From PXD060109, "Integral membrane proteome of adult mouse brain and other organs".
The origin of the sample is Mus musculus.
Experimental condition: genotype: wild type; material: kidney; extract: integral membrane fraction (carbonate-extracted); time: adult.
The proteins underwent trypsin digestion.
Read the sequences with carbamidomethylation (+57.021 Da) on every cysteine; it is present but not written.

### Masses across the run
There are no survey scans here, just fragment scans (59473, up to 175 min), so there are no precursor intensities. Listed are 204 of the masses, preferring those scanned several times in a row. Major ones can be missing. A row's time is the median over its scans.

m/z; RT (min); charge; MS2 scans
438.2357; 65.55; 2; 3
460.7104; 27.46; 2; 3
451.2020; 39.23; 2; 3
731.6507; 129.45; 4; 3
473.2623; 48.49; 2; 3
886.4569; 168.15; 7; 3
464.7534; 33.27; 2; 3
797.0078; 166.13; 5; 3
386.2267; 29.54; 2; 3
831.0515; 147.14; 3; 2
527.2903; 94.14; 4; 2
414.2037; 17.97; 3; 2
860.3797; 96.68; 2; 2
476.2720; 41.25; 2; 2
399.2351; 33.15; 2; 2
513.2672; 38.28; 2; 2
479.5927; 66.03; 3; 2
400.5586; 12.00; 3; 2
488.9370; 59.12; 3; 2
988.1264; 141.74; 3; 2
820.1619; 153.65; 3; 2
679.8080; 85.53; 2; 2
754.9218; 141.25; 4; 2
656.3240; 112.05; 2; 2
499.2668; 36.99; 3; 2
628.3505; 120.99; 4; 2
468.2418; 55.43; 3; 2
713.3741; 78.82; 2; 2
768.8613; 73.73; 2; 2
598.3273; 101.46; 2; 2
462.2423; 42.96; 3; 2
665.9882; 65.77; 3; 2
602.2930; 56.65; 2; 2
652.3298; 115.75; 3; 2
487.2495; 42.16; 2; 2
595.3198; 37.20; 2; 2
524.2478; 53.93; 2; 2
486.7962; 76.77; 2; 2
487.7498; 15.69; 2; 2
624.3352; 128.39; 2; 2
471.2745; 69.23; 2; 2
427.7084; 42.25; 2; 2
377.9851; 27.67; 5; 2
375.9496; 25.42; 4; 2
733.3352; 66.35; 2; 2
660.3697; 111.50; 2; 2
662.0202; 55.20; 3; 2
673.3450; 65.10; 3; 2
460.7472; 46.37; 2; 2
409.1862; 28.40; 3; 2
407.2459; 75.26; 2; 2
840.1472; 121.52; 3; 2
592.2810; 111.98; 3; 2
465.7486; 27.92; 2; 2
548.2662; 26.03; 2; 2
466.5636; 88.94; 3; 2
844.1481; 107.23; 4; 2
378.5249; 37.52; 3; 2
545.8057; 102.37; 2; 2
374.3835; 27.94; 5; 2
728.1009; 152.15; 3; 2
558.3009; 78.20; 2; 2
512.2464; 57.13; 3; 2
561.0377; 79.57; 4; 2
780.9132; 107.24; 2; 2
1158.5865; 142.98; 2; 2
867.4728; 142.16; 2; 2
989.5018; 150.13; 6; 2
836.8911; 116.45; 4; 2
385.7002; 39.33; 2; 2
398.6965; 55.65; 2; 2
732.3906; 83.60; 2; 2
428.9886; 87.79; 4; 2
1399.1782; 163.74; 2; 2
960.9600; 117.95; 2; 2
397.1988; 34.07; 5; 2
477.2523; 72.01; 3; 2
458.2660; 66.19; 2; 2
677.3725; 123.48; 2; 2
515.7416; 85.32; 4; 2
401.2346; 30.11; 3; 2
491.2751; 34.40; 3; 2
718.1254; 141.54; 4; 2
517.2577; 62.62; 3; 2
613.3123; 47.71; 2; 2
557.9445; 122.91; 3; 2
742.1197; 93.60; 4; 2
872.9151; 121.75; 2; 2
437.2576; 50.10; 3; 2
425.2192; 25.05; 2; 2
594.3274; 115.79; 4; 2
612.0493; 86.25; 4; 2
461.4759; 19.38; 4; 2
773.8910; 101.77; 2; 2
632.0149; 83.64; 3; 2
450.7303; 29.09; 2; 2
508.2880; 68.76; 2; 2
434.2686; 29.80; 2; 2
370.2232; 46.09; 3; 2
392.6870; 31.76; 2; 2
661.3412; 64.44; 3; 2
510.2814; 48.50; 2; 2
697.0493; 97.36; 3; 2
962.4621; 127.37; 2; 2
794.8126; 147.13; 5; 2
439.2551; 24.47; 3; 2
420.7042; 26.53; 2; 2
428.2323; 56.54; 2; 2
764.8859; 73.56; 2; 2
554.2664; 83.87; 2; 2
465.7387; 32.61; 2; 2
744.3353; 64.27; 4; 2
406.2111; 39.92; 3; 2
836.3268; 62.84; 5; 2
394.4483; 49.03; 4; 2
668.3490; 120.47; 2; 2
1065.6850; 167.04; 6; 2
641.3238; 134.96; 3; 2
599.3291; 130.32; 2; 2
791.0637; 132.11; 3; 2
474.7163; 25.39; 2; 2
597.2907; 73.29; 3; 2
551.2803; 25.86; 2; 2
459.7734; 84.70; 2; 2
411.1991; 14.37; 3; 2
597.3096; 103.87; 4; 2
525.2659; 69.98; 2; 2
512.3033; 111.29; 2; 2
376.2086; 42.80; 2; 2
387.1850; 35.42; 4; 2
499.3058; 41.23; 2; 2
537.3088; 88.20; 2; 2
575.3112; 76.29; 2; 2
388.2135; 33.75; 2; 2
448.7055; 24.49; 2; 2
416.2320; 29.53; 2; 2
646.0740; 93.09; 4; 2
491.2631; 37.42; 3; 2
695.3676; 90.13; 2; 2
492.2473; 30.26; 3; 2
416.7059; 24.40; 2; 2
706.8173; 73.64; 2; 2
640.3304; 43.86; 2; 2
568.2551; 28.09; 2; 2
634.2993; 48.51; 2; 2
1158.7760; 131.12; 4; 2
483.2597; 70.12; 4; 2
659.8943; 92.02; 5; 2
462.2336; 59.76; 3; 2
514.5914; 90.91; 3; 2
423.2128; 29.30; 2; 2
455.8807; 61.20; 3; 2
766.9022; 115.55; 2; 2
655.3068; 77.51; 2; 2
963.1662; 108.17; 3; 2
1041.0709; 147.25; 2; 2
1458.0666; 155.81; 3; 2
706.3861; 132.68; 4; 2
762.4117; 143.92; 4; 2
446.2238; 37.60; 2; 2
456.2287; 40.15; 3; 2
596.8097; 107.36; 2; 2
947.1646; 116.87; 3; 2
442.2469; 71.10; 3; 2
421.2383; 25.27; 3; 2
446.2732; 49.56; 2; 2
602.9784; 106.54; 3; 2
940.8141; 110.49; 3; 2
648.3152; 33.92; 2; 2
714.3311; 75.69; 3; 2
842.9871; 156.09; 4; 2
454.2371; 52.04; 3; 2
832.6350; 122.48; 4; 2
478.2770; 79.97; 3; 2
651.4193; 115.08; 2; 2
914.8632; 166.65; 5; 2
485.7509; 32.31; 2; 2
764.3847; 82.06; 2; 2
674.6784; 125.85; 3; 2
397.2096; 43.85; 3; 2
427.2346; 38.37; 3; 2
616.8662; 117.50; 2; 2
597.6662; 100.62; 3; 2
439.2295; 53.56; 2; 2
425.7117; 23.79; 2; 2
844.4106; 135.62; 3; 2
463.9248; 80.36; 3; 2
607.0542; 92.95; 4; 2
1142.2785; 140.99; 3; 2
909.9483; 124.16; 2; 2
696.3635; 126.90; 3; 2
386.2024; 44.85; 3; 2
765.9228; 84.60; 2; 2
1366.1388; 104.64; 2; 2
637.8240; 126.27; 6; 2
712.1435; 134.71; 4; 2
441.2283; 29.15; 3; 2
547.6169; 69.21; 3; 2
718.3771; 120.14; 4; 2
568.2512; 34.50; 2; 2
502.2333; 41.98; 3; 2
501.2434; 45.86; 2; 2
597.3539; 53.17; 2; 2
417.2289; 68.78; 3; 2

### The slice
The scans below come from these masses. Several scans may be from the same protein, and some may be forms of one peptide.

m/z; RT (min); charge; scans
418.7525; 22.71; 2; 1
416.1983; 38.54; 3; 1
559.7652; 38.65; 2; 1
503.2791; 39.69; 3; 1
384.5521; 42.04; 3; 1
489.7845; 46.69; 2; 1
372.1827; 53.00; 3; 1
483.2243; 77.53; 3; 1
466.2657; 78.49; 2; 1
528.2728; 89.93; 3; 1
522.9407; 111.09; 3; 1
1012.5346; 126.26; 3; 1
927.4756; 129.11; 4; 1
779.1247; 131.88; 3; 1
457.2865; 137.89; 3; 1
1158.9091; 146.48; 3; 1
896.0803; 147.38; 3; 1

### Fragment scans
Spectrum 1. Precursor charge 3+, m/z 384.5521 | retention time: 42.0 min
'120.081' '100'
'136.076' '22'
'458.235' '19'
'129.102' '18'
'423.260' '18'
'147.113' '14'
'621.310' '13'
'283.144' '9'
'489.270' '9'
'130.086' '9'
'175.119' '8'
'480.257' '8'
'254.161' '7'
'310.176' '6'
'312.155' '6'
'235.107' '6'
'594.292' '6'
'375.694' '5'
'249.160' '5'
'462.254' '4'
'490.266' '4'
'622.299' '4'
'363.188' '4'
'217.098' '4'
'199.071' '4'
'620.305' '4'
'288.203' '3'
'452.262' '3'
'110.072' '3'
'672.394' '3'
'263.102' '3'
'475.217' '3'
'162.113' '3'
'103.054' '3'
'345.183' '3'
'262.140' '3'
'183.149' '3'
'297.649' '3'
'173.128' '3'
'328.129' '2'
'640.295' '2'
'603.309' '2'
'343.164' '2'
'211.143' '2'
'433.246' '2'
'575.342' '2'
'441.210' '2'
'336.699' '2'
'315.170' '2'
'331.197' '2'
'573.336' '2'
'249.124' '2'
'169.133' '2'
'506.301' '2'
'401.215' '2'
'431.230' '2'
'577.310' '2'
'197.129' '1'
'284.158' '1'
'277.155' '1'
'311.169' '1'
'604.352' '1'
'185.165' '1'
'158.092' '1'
Peak assignments: 129.102: y1-H2O, 147.113: y1, 489.270: y9-H2O++, 130.086: y1-NH3, 480.257: b4, 254.161: b2, 462.254: y4, 363.188: y3, 452.262: a4, 672.394: y6, 262.140: y2, 575.342: y5, 336.699: y6++, 577.310: b5
Leading candidate: RPPEPLVTDK
Estimated confidence: firm, 99%
Protein: All-trans-retinol 13,14-reductase (Retsat, Q64FW2)

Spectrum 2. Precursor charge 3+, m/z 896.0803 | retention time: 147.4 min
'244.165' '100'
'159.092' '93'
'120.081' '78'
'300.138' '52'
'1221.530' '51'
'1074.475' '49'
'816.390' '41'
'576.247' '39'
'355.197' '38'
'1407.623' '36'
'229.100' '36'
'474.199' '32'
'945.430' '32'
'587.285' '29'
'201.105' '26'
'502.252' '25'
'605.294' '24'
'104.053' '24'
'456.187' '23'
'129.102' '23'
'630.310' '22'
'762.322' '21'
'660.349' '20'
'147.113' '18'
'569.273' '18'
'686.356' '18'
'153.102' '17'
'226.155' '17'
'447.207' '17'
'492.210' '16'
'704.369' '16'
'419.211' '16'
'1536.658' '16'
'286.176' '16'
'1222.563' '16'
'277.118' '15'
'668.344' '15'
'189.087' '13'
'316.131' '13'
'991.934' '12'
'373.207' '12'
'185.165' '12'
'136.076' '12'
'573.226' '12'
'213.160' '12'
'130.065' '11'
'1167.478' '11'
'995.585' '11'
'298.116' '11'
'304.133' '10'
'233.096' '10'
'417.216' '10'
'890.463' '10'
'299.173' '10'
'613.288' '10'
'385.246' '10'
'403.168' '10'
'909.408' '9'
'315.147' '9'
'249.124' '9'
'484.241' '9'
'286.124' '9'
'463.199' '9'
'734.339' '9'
Peak assignments: 244.165: y2, 159.092: imm(W), 120.081: imm(F), 300.138: int(PMA), 1221.530: y9, 1074.475: y8, 816.390: y6, 576.247: int(PMAFE), 355.197: y3-H2O, 1407.623: y10, 229.100: int(PM), 474.199: b5-H2O, 945.430: y7, 587.285: b6-H2O, 201.105: int(PM-CO), 502.252: y4, 605.294: b6, 104.053: imm(M), 129.102: y1-H2O, 630.310: y5, 147.113: y1, 686.356: b7-H2O, 226.155: y2-H2O, 447.207: int(PMAF), 492.210: b5, 704.369: b7, 1536.658: y11, 286.176: int(TAL), 277.118: int(FE), 189.087: b2, 316.131: int(EW), 991.934: y15++, 373.207: y3, 185.165: int(LV-CO), 573.226: int(EEWQ), 213.160: int(LV), 298.116: int(EW-H2O), 304.133: int(MTA), 233.096: int(TM), 417.216: int(MTAL), 613.288: y5-NH3, 385.246: int(TALV), 403.168: b4-H2O, 315.147: int(WQ), 249.124: int(FE-CO), 484.241: y4-H2O, 286.124: int(MTA-H2O), 463.199: int(FEW)
Leading candidate: STMTALVPMAFEWFEEWQEEPK
Estimated confidence: firm, 99%
Protein: All-trans-retinol 13,14-reductase (Retsat, Q64FW2)

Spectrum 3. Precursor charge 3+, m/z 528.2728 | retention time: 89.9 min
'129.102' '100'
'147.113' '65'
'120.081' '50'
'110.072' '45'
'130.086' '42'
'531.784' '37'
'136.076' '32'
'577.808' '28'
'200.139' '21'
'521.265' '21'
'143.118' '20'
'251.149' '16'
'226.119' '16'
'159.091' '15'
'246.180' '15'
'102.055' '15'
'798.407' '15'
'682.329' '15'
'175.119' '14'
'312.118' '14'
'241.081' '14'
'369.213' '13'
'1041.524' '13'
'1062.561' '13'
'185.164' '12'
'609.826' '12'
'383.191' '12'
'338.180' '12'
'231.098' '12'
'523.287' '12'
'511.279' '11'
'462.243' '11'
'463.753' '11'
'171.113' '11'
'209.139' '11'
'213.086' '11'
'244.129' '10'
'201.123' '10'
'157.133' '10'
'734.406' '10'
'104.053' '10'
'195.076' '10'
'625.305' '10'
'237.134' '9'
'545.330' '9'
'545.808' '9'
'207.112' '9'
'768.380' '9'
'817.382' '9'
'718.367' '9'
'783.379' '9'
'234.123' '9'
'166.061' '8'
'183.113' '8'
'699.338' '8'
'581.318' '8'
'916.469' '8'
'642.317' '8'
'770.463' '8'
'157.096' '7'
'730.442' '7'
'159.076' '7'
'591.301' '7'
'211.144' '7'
Peak assignments: 129.102: y1-H2O, 147.113: y1, 130.086: y1-NH3, 136.076: imm(Y), 577.808: y9++, 521.265: y8++, 246.180: y2, 102.055: a1, 798.407: y6, 312.118: b3-H2O, 241.081: b2-H2O, 1041.524: y8, 231.098: a2, 463.753: y7++, 734.406: y6-CH4SO, 104.053: imm(M), 545.808: y9-CH4SO++, 768.380: b7-NH3
Leading candidate: EEAVIDKYM[Oxidation]ELVK
Estimated confidence: firm, 99%
Protein: All-trans-retinol 13,14-reductase (Retsat, Q64FW2)
Probably mixed in: RPAWMGTTGYWTR (3+), giving 175.119: y1, 462.243: y3, 511.279: b4, 625.305: y4, 642.317: b5, 682.329: y5, 699.338: b6, 783.379: y6

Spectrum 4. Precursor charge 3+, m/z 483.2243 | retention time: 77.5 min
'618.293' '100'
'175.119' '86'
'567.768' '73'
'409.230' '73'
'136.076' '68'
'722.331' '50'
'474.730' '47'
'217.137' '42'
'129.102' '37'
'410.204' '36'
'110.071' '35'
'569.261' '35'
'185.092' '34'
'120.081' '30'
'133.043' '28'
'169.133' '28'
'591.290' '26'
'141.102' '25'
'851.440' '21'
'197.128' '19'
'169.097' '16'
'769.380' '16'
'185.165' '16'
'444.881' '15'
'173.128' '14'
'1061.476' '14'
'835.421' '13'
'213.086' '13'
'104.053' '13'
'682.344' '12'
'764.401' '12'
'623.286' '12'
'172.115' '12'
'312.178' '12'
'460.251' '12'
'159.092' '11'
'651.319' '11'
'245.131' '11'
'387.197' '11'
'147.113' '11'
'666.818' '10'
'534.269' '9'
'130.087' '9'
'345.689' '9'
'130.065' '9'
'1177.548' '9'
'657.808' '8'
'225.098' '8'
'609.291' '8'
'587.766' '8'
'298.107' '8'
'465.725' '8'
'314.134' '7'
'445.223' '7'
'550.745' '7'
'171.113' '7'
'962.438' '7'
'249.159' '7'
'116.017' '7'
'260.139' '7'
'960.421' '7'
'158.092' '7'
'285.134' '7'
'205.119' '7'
Peak assignments: 618.293: y9++, 175.119: y1, 567.768: y8++, 474.730: y7++, 410.204: y6++, 185.092: a2, 120.081: imm(F), 444.881: y10+++, 1061.476: b8, 213.086: b2, 159.092: imm(W), 387.197: y3, 666.818: y10++, 534.269: y4, 345.689: y5++, 657.808: y10-H2O++, 609.291: y9-H2O++, 465.725: y7-H2O++, 314.134: b3, 158.092: y1-NH3
Leading candidate: DPTWEERFPDR
Estimated confidence: firm, 99%
Protein: All-trans-retinol 13,14-reductase (Retsat, Q64FW2)
Probably mixed in: APVIFSHSSAYSLCPHR (4+), giving 169.097: b2, 312.178: y2, 409.230: y3, 569.261: y4, 682.344: y5, 769.380: y6, 1177.548: y10

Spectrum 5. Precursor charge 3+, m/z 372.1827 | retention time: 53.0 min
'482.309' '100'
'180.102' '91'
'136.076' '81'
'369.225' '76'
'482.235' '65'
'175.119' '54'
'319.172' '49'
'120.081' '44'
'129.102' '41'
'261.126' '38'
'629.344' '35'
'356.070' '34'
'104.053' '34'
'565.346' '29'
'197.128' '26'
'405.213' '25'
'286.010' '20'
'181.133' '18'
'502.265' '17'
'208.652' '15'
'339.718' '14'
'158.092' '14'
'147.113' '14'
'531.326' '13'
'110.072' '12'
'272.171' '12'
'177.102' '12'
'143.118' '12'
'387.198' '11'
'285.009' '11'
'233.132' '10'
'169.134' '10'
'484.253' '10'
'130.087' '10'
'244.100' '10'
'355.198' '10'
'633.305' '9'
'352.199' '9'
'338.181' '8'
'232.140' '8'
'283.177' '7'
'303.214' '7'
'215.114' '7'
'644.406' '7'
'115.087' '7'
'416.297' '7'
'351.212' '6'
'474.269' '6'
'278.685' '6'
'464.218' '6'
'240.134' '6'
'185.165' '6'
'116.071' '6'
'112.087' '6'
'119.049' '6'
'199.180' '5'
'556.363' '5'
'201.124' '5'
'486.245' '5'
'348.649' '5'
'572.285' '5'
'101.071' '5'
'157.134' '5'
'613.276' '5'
Peak assignments: 136.076: imm(Y), 482.235: y4, 175.119: y1, 319.172: y3, 120.081: imm(F), 104.053: imm(M), 405.213: b3, 502.265: b4, 158.092: y1-NH3, 484.253: b4-H2O, 633.305: b5, 232.140: y2, 215.114: y2-NH3, 474.269: a4, 240.134: b2-H2O, 112.087: imm(R-NH3), 613.276: y5
Leading candidate: KEFPMYSGR
Estimated confidence: firm, 99%
Protein: All-trans-retinol 13,14-reductase (Retsat, Q64FW2)

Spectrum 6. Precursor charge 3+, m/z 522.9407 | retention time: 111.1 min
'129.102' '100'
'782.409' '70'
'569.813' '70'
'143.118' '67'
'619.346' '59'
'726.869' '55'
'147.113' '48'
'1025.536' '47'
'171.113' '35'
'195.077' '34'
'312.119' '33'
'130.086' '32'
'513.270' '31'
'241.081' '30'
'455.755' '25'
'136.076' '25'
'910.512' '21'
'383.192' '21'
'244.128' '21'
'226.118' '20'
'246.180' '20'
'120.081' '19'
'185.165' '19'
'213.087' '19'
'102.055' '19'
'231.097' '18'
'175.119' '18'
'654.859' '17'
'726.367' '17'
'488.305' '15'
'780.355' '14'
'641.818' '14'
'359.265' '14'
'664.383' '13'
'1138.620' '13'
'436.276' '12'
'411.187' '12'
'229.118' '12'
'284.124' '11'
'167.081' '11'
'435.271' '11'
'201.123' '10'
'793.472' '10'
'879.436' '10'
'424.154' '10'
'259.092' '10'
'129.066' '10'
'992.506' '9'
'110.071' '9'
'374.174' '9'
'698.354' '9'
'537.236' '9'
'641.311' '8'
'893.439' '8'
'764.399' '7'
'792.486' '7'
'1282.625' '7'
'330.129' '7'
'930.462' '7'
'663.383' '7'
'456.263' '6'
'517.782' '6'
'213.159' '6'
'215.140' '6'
Against scan 3, the neutral mass is about 16.00 Da lighter. The peaks in common include that scan's y1 and y2. Moved by the same mass, divided by the ion's charge: that scan's y6 to 782.409, y7++ to 455.755, y8 to 1025.536, y8++ to 513.270, y9++ to 569.813.
Peak assignments: 129.102: y1-H2O, 782.409: y6, 569.813: y9++, 143.118: int(AV-CO), 619.346: y5, 147.113: y1, 1025.536: y8, 171.113: int(AV), 312.119: b3-H2O, 130.086: y1-NH3, 513.270: y8++, 241.081: b2-H2O, 455.755: y7++, 136.076: imm(Y), 910.512: y7, 383.192: y6-NH3++, 244.128: int(DK), 246.180: y2, 185.165: int(VI-CO), 102.055: a1, 231.097: a2, 654.859: y11++, 488.305: y4, 359.265: y3, 1138.620: y9, 411.187: b4-H2O, 229.118: int(ID), 201.123: int(ID-CO), 424.154: int(YME), 259.092: b2, 374.174: int(MEL), 537.236: int(YMEL), 764.399: y6-H2O, 330.129: b3, 930.462: b8-H2O, 213.159: int(VI)
Leading candidate: EEAVIDKYMELVK
Estimated confidence: firm, 99%
Protein: All-trans-retinol 13,14-reductase (Retsat, Q64FW2)

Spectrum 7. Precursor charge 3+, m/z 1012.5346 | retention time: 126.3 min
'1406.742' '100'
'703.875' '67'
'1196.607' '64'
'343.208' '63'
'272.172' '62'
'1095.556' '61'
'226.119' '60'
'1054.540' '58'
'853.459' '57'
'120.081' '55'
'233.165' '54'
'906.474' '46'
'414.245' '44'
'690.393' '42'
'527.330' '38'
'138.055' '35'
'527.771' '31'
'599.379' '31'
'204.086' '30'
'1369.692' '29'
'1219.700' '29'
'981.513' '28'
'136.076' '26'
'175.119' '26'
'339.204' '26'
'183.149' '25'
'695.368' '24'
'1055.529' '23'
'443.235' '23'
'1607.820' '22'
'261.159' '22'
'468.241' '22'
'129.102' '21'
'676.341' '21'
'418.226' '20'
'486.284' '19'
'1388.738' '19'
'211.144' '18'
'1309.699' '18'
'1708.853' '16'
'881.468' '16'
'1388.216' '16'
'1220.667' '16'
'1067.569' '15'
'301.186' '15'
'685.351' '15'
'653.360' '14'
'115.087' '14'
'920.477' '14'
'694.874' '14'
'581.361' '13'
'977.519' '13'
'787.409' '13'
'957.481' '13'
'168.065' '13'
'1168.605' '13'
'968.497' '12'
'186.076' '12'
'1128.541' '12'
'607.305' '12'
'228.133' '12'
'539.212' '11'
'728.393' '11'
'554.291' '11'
Peak assignments: 1406.742: y12, 703.875: y12++, 1196.607: y10, 343.208: y3, 272.172: y2, 1095.556: y9, 226.119: int(PQ), 853.459: y7, 120.081: imm(F), 233.165: a2, 414.245: y4, 690.393: y6, 527.330: y5, 981.513: y8, 136.076: imm(Y), 175.119: y1, 339.204: int(PQL), 183.149: int(PL-CO), 695.368: y12-NH3++, 1607.820: y15, 261.159: b2, 468.241: int(PQLE), 1388.738: y12-H2O, 211.144: int(PL), 1309.699: y11, 1708.853: y16, 1388.216: y26++, 653.360: int(PQLEGK), 694.874: y12-H2O++, 728.393: b6, 554.291: int(PLTNQ)
Leading candidate: LFPQLEGKVESVTGGSPLTNQYYLAAPR
Estimated confidence: firm, 99%
Protein: All-trans-retinol 13,14-reductase (Retsat, Q64FW2)

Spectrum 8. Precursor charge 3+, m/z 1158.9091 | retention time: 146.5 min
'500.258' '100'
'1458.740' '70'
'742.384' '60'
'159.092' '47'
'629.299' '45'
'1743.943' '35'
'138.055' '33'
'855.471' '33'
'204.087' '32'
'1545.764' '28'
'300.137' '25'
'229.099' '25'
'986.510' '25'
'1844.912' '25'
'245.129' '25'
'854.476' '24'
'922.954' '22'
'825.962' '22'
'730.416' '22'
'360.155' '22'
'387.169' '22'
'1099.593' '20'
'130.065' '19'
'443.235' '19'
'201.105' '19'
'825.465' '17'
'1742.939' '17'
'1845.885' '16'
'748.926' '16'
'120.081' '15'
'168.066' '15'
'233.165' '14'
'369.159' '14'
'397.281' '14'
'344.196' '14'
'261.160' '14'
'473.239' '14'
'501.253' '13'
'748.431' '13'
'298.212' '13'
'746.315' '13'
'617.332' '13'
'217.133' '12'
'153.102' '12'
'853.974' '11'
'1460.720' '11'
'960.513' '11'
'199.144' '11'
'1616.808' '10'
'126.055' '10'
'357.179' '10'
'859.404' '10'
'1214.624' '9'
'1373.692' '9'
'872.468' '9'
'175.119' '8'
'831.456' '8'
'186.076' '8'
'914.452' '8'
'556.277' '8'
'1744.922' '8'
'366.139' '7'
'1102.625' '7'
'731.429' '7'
Peak assignments: 500.258: y5, 1458.740: y13, 742.384: y7, 159.092: imm(W), 629.299: y6, 855.471: y8, 1545.764: y14, 300.137: int(APM), 229.099: int(PM), 986.510: y9, 1844.912: y17, 245.129: int(PF), 922.954: y17++, 730.416: b6, 360.155: int(PFD), 387.169: int(PMAS), 1099.593: y10, 443.235: y4, 201.105: int(PM-CO), 120.081: imm(F), 233.165: a2, 261.160: b2, 473.239: int(PFDL), 617.332: b5, 217.133: int(PF-CO), 960.513: b8, 1616.808: y15, 357.179: int(LDQ), 1214.624: y11, 1373.692: b12, 175.119: y1, 831.456: b7, 914.452: y17-NH3++
Leading candidate: FILDQITEGQLDWAPMASPFDLMILEGPNGR
Estimated confidence: firm, 99%
Protein: All-trans-retinol 13,14-reductase (Retsat, Q64FW2)

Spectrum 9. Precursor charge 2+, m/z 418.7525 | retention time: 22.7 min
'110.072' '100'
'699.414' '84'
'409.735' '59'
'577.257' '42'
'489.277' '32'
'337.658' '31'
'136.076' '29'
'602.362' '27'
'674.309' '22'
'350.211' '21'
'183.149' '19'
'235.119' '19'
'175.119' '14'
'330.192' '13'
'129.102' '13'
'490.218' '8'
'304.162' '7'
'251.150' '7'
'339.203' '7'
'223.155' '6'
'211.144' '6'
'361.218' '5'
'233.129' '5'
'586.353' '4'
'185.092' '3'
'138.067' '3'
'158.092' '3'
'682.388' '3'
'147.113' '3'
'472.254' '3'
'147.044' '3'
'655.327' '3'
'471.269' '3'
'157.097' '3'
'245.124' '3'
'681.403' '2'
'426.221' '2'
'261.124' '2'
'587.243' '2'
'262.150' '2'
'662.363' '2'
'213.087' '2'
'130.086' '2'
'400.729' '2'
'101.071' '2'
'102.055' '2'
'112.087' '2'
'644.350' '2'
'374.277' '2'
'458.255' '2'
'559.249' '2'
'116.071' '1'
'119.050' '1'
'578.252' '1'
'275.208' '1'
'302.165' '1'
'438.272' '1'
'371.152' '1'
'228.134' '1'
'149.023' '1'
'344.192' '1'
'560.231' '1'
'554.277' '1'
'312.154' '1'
Peak assignments: 110.072: imm(H), 330.192: b3-H2O, 129.102: y1-H2O, 251.150: b2, 223.155: a2, 586.353: y5, 147.113: y1, 130.086: y1-NH3, 374.277: y3, 275.208: y2, 312.154: int(PDV)
Leading candidate: HLPDVKK
Estimated confidence: good, 95%
Protein: All-trans-retinol 13,14-reductase (Retsat, Q64FW2)
Probably mixed in: HPIQVSR (2+), giving 175.119: y1, 235.119: b2, 262.150: y2, 361.218: y3, 489.277: y4, 602.362: y5, 662.363: b6, 699.414: y6

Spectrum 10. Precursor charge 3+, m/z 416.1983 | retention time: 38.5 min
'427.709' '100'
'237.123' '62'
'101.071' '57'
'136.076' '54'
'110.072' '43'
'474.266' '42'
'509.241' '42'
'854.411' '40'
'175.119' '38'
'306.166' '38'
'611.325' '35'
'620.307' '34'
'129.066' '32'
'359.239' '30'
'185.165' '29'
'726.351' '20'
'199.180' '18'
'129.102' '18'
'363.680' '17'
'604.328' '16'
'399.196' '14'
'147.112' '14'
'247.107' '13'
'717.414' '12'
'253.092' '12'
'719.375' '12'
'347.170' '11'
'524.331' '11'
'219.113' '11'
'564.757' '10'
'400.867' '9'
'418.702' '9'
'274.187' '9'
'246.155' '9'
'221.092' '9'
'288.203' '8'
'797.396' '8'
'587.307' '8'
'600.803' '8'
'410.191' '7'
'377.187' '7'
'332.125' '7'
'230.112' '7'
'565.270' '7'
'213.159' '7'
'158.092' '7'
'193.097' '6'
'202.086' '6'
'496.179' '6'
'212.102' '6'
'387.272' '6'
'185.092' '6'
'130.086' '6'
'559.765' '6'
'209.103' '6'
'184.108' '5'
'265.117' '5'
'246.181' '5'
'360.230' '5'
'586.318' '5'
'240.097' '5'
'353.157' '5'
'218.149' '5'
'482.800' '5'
Peak assignments: 427.709: y8++, 237.123: int(TY-CO), 101.071: a2, 136.076: imm(Y), 110.072: imm(H), 474.266: y4, 509.241: y9++, 854.411: y8, 175.119: y1, 306.166: y5++, 611.325: y5, 129.066: b2, 359.239: y3, 726.351: y6, 363.680: y6++, 399.196: y7++, 247.107: int(TY-H2O), 253.092: int(DH), 418.702: y8-H2O++, 246.155: y2, 221.092: int(YG), 797.396: y7, 410.191: precursor-H2O+++, 230.112: b3, 158.092: y1-NH3, 193.097: int(YG-CO), 212.102: b3-H2O, 559.765: y10++, 265.117: int(TY)
Leading candidate: GATYGADHDLAR
Estimated confidence: firm, 99%
Protein: All-trans-retinol 13,14-reductase (Retsat, Q64FW2)

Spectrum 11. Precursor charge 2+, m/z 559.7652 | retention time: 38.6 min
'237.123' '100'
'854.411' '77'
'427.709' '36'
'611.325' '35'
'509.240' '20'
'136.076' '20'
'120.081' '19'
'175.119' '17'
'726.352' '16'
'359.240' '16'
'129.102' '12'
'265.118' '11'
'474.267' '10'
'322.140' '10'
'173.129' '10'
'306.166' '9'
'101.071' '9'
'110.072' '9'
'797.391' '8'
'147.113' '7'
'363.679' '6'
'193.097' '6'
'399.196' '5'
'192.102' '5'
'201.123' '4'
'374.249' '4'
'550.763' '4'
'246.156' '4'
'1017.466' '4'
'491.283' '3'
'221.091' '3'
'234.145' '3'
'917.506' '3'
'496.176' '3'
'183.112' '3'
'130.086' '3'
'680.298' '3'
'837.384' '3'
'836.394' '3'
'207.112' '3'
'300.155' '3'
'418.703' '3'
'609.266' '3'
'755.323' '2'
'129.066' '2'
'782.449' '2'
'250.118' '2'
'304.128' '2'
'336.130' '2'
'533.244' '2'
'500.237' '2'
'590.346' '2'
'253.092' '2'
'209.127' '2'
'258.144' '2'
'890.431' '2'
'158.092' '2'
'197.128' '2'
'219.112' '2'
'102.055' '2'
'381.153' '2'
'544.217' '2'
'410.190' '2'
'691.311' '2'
Relative to scan 10, the neutral mass is about 128.06 Da lighter. Recurring here: scan 10's y5++, y6, y6++, y7, y7++, y8, y8++ and y9++.
Peak assignments: 237.123: a2, 854.411: y8, 427.709: y8++, 611.325: y5, 509.240: y9++, 136.076: imm(Y), 175.119: y1, 726.352: y6, 359.240: y3, 265.118: b2, 474.267: y4, 322.140: b3, 306.166: y5++, 101.071: int(GA-CO), 110.072: imm(H), 797.391: y7, 363.679: y6++, 193.097: int(YG-CO), 399.196: y7++, 550.763: precursor-H2O++, 246.156: y2, 1017.466: y9, 221.091: int(YG), 837.384: y8-NH3, 836.394: y8-H2O, 300.155: int(DLA), 418.703: y8-H2O++, 129.066: int(GA), 304.128: b3-H2O, 500.237: y9-H2O++, 253.092: int(DH), 158.092: y1-NH3, 381.153: int(GADH)
Leading candidate: TYGADHDLAR
Estimated confidence: firm, 99%
Protein: All-trans-retinol 13,14-reductase (Retsat, Q64FW2)

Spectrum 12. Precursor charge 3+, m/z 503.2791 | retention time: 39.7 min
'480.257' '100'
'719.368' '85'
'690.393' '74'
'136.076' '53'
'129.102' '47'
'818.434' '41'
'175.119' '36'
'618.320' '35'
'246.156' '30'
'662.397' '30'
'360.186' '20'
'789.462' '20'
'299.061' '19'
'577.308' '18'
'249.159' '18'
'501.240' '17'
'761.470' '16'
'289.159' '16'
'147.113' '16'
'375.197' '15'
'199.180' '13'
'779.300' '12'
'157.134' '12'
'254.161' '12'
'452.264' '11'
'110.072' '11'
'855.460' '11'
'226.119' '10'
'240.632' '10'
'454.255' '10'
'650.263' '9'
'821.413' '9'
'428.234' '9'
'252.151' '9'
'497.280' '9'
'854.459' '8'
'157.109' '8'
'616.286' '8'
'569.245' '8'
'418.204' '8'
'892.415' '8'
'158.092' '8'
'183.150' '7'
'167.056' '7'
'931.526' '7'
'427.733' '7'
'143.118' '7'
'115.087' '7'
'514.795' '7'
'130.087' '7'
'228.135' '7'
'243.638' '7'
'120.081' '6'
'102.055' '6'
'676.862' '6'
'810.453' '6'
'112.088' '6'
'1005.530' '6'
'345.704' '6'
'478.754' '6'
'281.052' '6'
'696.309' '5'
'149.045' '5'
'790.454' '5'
Relative to scan 1, this peptide measures about 356.18 Da heavier. Recurring here: scan 1's b2, b4 and b5. Shifted by that mass, divided by the ion's charge: scan 1's y2 to 618.320 (y5 here), y3 to 719.368 (y6 here), y4 to 818.434 (y7 here), y5 to 931.526 (y8 here), y6++ to 514.795 (y9++ here).
Peak assignments: 480.257: b4, 719.368: y6, 690.393: b6, 818.434: y7, 175.119: y1, 618.320: y5, 246.156: y2, 662.397: a6, 360.186: y6++, 789.462: b7, 577.308: b5, 761.470: a7, 289.159: b5++, 375.197: y3, 254.161: b2, 452.264: a4, 240.632: b4++, 252.151: y4++, 497.280: precursor-H2O+++, 157.109: y1-H2O, 158.092: y1-NH3, 931.526: y8, 514.795: y9++, 243.638: y4-NH3++, 102.055: imm(E), 112.088: imm(R-NH3), 1005.530: b9, 345.704: b6++
Leading candidate: RPPEPLVTDKEAR
Estimated confidence: firm, 99%
Protein: All-trans-retinol 13,14-reductase (Retsat, Q64FW2)

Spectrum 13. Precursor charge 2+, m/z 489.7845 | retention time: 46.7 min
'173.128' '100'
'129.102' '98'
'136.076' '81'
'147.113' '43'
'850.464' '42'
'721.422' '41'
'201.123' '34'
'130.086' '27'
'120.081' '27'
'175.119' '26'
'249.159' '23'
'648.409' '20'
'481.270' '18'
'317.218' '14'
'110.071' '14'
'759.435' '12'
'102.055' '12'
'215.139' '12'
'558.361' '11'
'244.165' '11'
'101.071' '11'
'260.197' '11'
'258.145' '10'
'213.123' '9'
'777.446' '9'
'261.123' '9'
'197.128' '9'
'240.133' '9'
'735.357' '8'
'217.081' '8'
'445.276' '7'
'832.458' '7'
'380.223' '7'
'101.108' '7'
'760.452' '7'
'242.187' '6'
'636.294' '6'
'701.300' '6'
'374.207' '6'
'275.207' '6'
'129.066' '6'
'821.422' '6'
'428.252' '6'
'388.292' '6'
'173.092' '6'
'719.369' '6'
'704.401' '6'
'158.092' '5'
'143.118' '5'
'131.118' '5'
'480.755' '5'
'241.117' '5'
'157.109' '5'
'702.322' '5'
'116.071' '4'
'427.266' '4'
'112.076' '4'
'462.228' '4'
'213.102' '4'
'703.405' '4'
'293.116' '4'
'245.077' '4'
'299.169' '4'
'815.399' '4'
Peak assignments: 129.102: y1-H2O, 136.076: imm(Y), 147.113: y1, 850.464: y7, 721.422: y6, 130.086: y1-NH3, 481.270: precursor-NH3++, 317.218: y3, 102.055: imm(E), 558.361: y5, 101.071: imm(Q), 260.197: y2, 258.145: b2, 240.133: b2-H2O, 445.276: y4, 832.458: b7, 101.108: a1, 242.187: y2-H2O, 428.252: y4-NH3, 719.369: b6, 704.401: y6-NH3, 241.117: b2-NH3, 427.266: y4-H2O, 299.169: int(IQG)
Leading candidate: KEYIQGLK
Estimated confidence: firm, 99%
Protein: All-trans-retinol 13,14-reductase (Retsat, Q64FW2)

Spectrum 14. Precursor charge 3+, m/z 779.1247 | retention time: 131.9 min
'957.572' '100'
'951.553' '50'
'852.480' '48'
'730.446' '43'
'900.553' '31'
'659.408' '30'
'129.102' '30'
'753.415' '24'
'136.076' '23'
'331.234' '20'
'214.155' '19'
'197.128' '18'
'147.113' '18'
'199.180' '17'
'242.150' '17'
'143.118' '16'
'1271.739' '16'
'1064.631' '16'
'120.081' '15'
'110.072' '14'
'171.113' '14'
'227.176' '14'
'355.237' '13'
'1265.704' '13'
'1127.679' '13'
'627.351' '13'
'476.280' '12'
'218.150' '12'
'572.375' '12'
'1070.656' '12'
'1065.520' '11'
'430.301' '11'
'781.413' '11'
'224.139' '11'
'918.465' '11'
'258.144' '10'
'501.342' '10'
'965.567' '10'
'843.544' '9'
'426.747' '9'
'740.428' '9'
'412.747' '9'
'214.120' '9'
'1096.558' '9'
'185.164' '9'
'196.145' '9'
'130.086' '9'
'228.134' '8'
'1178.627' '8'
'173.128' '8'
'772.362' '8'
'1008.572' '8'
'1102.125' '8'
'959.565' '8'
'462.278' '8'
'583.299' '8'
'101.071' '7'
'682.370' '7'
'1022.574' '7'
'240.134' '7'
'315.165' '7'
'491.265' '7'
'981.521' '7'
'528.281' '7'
Peak assignments: 957.572: y11, 951.553: b9, 852.480: b8, 730.446: y8, 900.553: y10, 659.408: y7, 129.102: y1-H2O, 753.415: b7, 331.234: y3, 197.128: b2, 147.113: y1, 242.150: int(GLA), 143.118: int(AV-CO), 1271.739: y15, 1064.631: b10, 171.113: int(AV), 355.237: int(AAVL), 1265.704: b13, 1127.679: y13, 476.280: b9++, 218.150: y2, 572.375: y6, 1070.656: y12, 430.301: y4, 258.144: int(EK), 501.342: y5, 426.747: b8++, 130.086: y1-NH3, 228.134: int(GIG), 682.370: b6, 240.134: int(EK-H2O), 315.165: int(IGSG)
Leading candidate: VPEKLDAVVIGSGIGGLASAAVLAK
Estimated confidence: firm, 99%
Protein: All-trans-retinol 13,14-reductase (Retsat, Q64FW2)

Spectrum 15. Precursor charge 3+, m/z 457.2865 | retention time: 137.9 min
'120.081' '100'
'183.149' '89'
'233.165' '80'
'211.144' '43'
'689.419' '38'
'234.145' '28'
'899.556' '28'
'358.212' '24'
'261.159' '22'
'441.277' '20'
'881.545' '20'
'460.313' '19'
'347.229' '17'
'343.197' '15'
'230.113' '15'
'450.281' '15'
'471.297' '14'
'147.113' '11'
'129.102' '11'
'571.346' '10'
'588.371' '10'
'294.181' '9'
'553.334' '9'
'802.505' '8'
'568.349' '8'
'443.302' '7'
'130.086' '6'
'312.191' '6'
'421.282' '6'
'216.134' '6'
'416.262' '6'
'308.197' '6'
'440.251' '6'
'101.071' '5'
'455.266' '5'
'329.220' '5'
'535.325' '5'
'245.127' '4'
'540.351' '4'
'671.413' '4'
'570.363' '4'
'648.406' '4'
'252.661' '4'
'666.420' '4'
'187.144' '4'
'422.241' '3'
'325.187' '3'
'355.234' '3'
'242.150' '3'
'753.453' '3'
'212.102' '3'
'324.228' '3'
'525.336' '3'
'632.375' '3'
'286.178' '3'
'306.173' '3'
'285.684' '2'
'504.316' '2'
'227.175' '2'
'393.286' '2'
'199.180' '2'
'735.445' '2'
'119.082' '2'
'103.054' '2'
Peak assignments: 120.081: imm(F), 183.149: int(LP-CO), 233.165: a2, 211.144: int(LP), 689.419: y6, 234.145: y2, 899.556: y8, 358.212: b3, 261.159: b2, 441.277: y8-H2O++, 881.545: y8-H2O, 460.313: y4, 347.229: y3, 343.197: int(LTQ), 230.113: int(TQ), 450.281: y8++, 471.297: b4, 147.113: y1, 129.102: y1-H2O, 571.346: y5-NH3, 588.371: y5, 294.181: int(PLT-H2O), 553.334: int(PLTQL), 802.505: y7, 568.349: b5, 443.302: a4, 130.086: y1-NH3, 312.191: int(PLT), 421.282: int(LPLP), 216.134: y2-H2O, 308.197: int(PLP), 440.251: int(PLTQ), 101.071: imm(Q), 329.220: y3-H2O, 540.351: a5, 671.413: y6-H2O, 570.363: y5-H2O, 666.420: int(PLTQLL), 325.187: int(LTQ-H2O), 355.234: int(QLL), 242.150: int(QL), 212.102: int(TQ-H2O), 324.228: int(LPL), 286.178: y5-NH3++, 285.684: y5-H2O++, 227.175: int(LL), 199.180: int(LL-CO)
Leading candidate: FLPLPLTQLLSK
Estimated confidence: firm, 99%
Protein: All-trans-retinol 13,14-reductase (Retsat, Q64FW2)

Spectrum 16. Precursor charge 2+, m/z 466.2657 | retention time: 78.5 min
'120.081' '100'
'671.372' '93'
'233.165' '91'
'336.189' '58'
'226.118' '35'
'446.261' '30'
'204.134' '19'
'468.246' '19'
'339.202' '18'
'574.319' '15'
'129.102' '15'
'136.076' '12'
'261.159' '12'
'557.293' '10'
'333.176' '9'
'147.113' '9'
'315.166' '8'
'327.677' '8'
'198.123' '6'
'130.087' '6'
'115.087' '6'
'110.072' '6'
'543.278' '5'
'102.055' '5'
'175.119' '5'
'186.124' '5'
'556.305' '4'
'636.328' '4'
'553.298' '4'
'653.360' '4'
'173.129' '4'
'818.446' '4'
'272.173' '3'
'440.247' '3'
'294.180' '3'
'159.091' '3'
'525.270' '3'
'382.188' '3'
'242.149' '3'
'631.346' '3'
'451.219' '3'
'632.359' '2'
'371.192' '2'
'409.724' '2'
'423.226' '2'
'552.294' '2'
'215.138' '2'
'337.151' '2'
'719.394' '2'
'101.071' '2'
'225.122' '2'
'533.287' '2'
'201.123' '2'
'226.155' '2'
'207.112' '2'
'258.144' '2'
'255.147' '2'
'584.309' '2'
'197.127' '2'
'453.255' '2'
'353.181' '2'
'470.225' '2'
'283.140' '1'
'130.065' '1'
Peak assignments: 120.081: imm(F), 671.372: y6, 233.165: a2, 336.189: y6++, 226.118: int(PQ), 446.261: y4, 204.134: y2, 468.246: int(PQLE), 339.202: int(PQL), 574.319: y5, 129.102: y1-H2O, 261.159: b2, 557.293: y5-NH3, 333.176: y3, 147.113: y1, 315.166: y3-H2O, 327.677: y6-NH3++, 198.123: int(PQ-CO), 130.087: y1-NH3, 102.055: imm(E), 186.124: y2-H2O, 556.305: y5-H2O, 653.360: y6-H2O, 818.446: y7, 525.270: int(PQLEG), 242.149: int(QL), 371.192: int(QLE), 409.724: y7++, 101.071: imm(Q), 353.181: int(QLE-H2O)
Leading candidate: LFPQLEGK
Estimated confidence: firm, 99%
Protein: All-trans-retinol 13,14-reductase (Retsat, Q64FW2)

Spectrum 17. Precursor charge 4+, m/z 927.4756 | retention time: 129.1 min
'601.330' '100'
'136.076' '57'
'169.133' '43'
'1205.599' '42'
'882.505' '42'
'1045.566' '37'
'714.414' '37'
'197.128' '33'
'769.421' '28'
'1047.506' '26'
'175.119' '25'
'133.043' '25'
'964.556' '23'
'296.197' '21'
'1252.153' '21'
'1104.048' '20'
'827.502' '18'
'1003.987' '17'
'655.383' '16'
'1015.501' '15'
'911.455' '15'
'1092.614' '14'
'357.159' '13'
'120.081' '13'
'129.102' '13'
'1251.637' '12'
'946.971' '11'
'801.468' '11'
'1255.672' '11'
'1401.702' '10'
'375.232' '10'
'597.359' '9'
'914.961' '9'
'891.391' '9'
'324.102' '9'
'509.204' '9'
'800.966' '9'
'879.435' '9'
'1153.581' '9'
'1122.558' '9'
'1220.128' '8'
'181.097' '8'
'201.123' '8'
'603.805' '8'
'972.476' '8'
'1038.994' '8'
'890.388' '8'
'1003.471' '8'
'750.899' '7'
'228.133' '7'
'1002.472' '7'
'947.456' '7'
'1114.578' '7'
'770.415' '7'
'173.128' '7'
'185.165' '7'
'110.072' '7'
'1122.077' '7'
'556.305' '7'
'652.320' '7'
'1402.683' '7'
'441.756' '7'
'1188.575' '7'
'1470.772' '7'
Peak assignments: 601.330: y5, 136.076: imm(Y), 169.133: int(PV-CO), 1205.599: b10, 882.505: b8, 1045.566: b9, 714.414: y6, 197.128: int(PV), 769.421: b7, 1047.506: y18++, 175.119: y1, 133.043: imm(C(cam)), 964.556: y8, 296.197: int(PVV), 1104.048: y19++, 827.502: y7, 1003.987: y17++, 655.383: b6, 1015.501: y18-CH4SO++, 911.455: y15++, 1092.614: y9, 357.159: int(CPV), 120.081: imm(F), 1251.637: y22++, 946.971: y16++, 1255.672: y10, 1401.702: b12, 375.232: y3, 324.102: int(YC), 1153.581: y20++, 201.123: int(IS), 1038.994: y18-NH3++, 750.899: b13++, 228.133: int(NI), 173.128: int(IS-CO), 110.072: imm(H), 556.305: b5, 441.756: b8++, 1188.575: b10-NH3, 1470.772: y12
Leading candidate: KGQELVNIYCPVVISNAGM[Oxidation]FNTYQHLLPETVR
Estimated confidence: firm, 99%
Protein: All-trans-retinol 13,14-reductase (Retsat, Q64FW2)

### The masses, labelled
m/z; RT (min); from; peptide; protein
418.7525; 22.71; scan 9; HLPDVKK; Retsat
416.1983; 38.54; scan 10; GATYGADHDLAR; Retsat
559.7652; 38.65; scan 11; TYGADHDLAR; Retsat
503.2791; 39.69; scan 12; RPPEPLVTDKEAR; Retsat
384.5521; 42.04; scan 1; RPPEPLVTDK; Retsat
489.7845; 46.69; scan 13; KEYIQGLK; Retsat
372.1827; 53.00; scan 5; KEFPMYSGR; Retsat
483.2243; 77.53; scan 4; DPTWEERFPDR; Retsat
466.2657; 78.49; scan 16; LFPQLEGK; Retsat
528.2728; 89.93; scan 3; EEAVIDKYM[Oxidation]ELVK; Retsat
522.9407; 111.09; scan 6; EEAVIDKYMELVK; Retsat
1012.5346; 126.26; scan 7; LFPQLEGKVESVTGGSPLTNQYYLAAPR; Retsat
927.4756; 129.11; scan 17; KGQELVNIYCPVVISNAGM[Oxidation]FNTYQHLLPETVR; Retsat
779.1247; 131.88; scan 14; VPEKLDAVVIGSGIGGLASAAVLAK; Retsat
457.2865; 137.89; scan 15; FLPLPLTQLLSK; Retsat
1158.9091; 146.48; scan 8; FILDQITEGQLDWAPMASPFDLMILEGPNGR; Retsat
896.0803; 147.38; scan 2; STMTALVPMAFEWFEEWQEEPK; Retsat

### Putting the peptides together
- Scans 1, 2, 3, 4, 5, 6, 7, 8, 9, 10, 11, 12, 13, 14, 15, 16 and 17: 16 peptides of All-trans-retinol 13,14-reductase (Retsat, Q64FW2). These scans cover residues 38-50, 63-87, 133-180, 186-198, 212-223, 337-375, 446-478 and 503-542 of its 609 residues.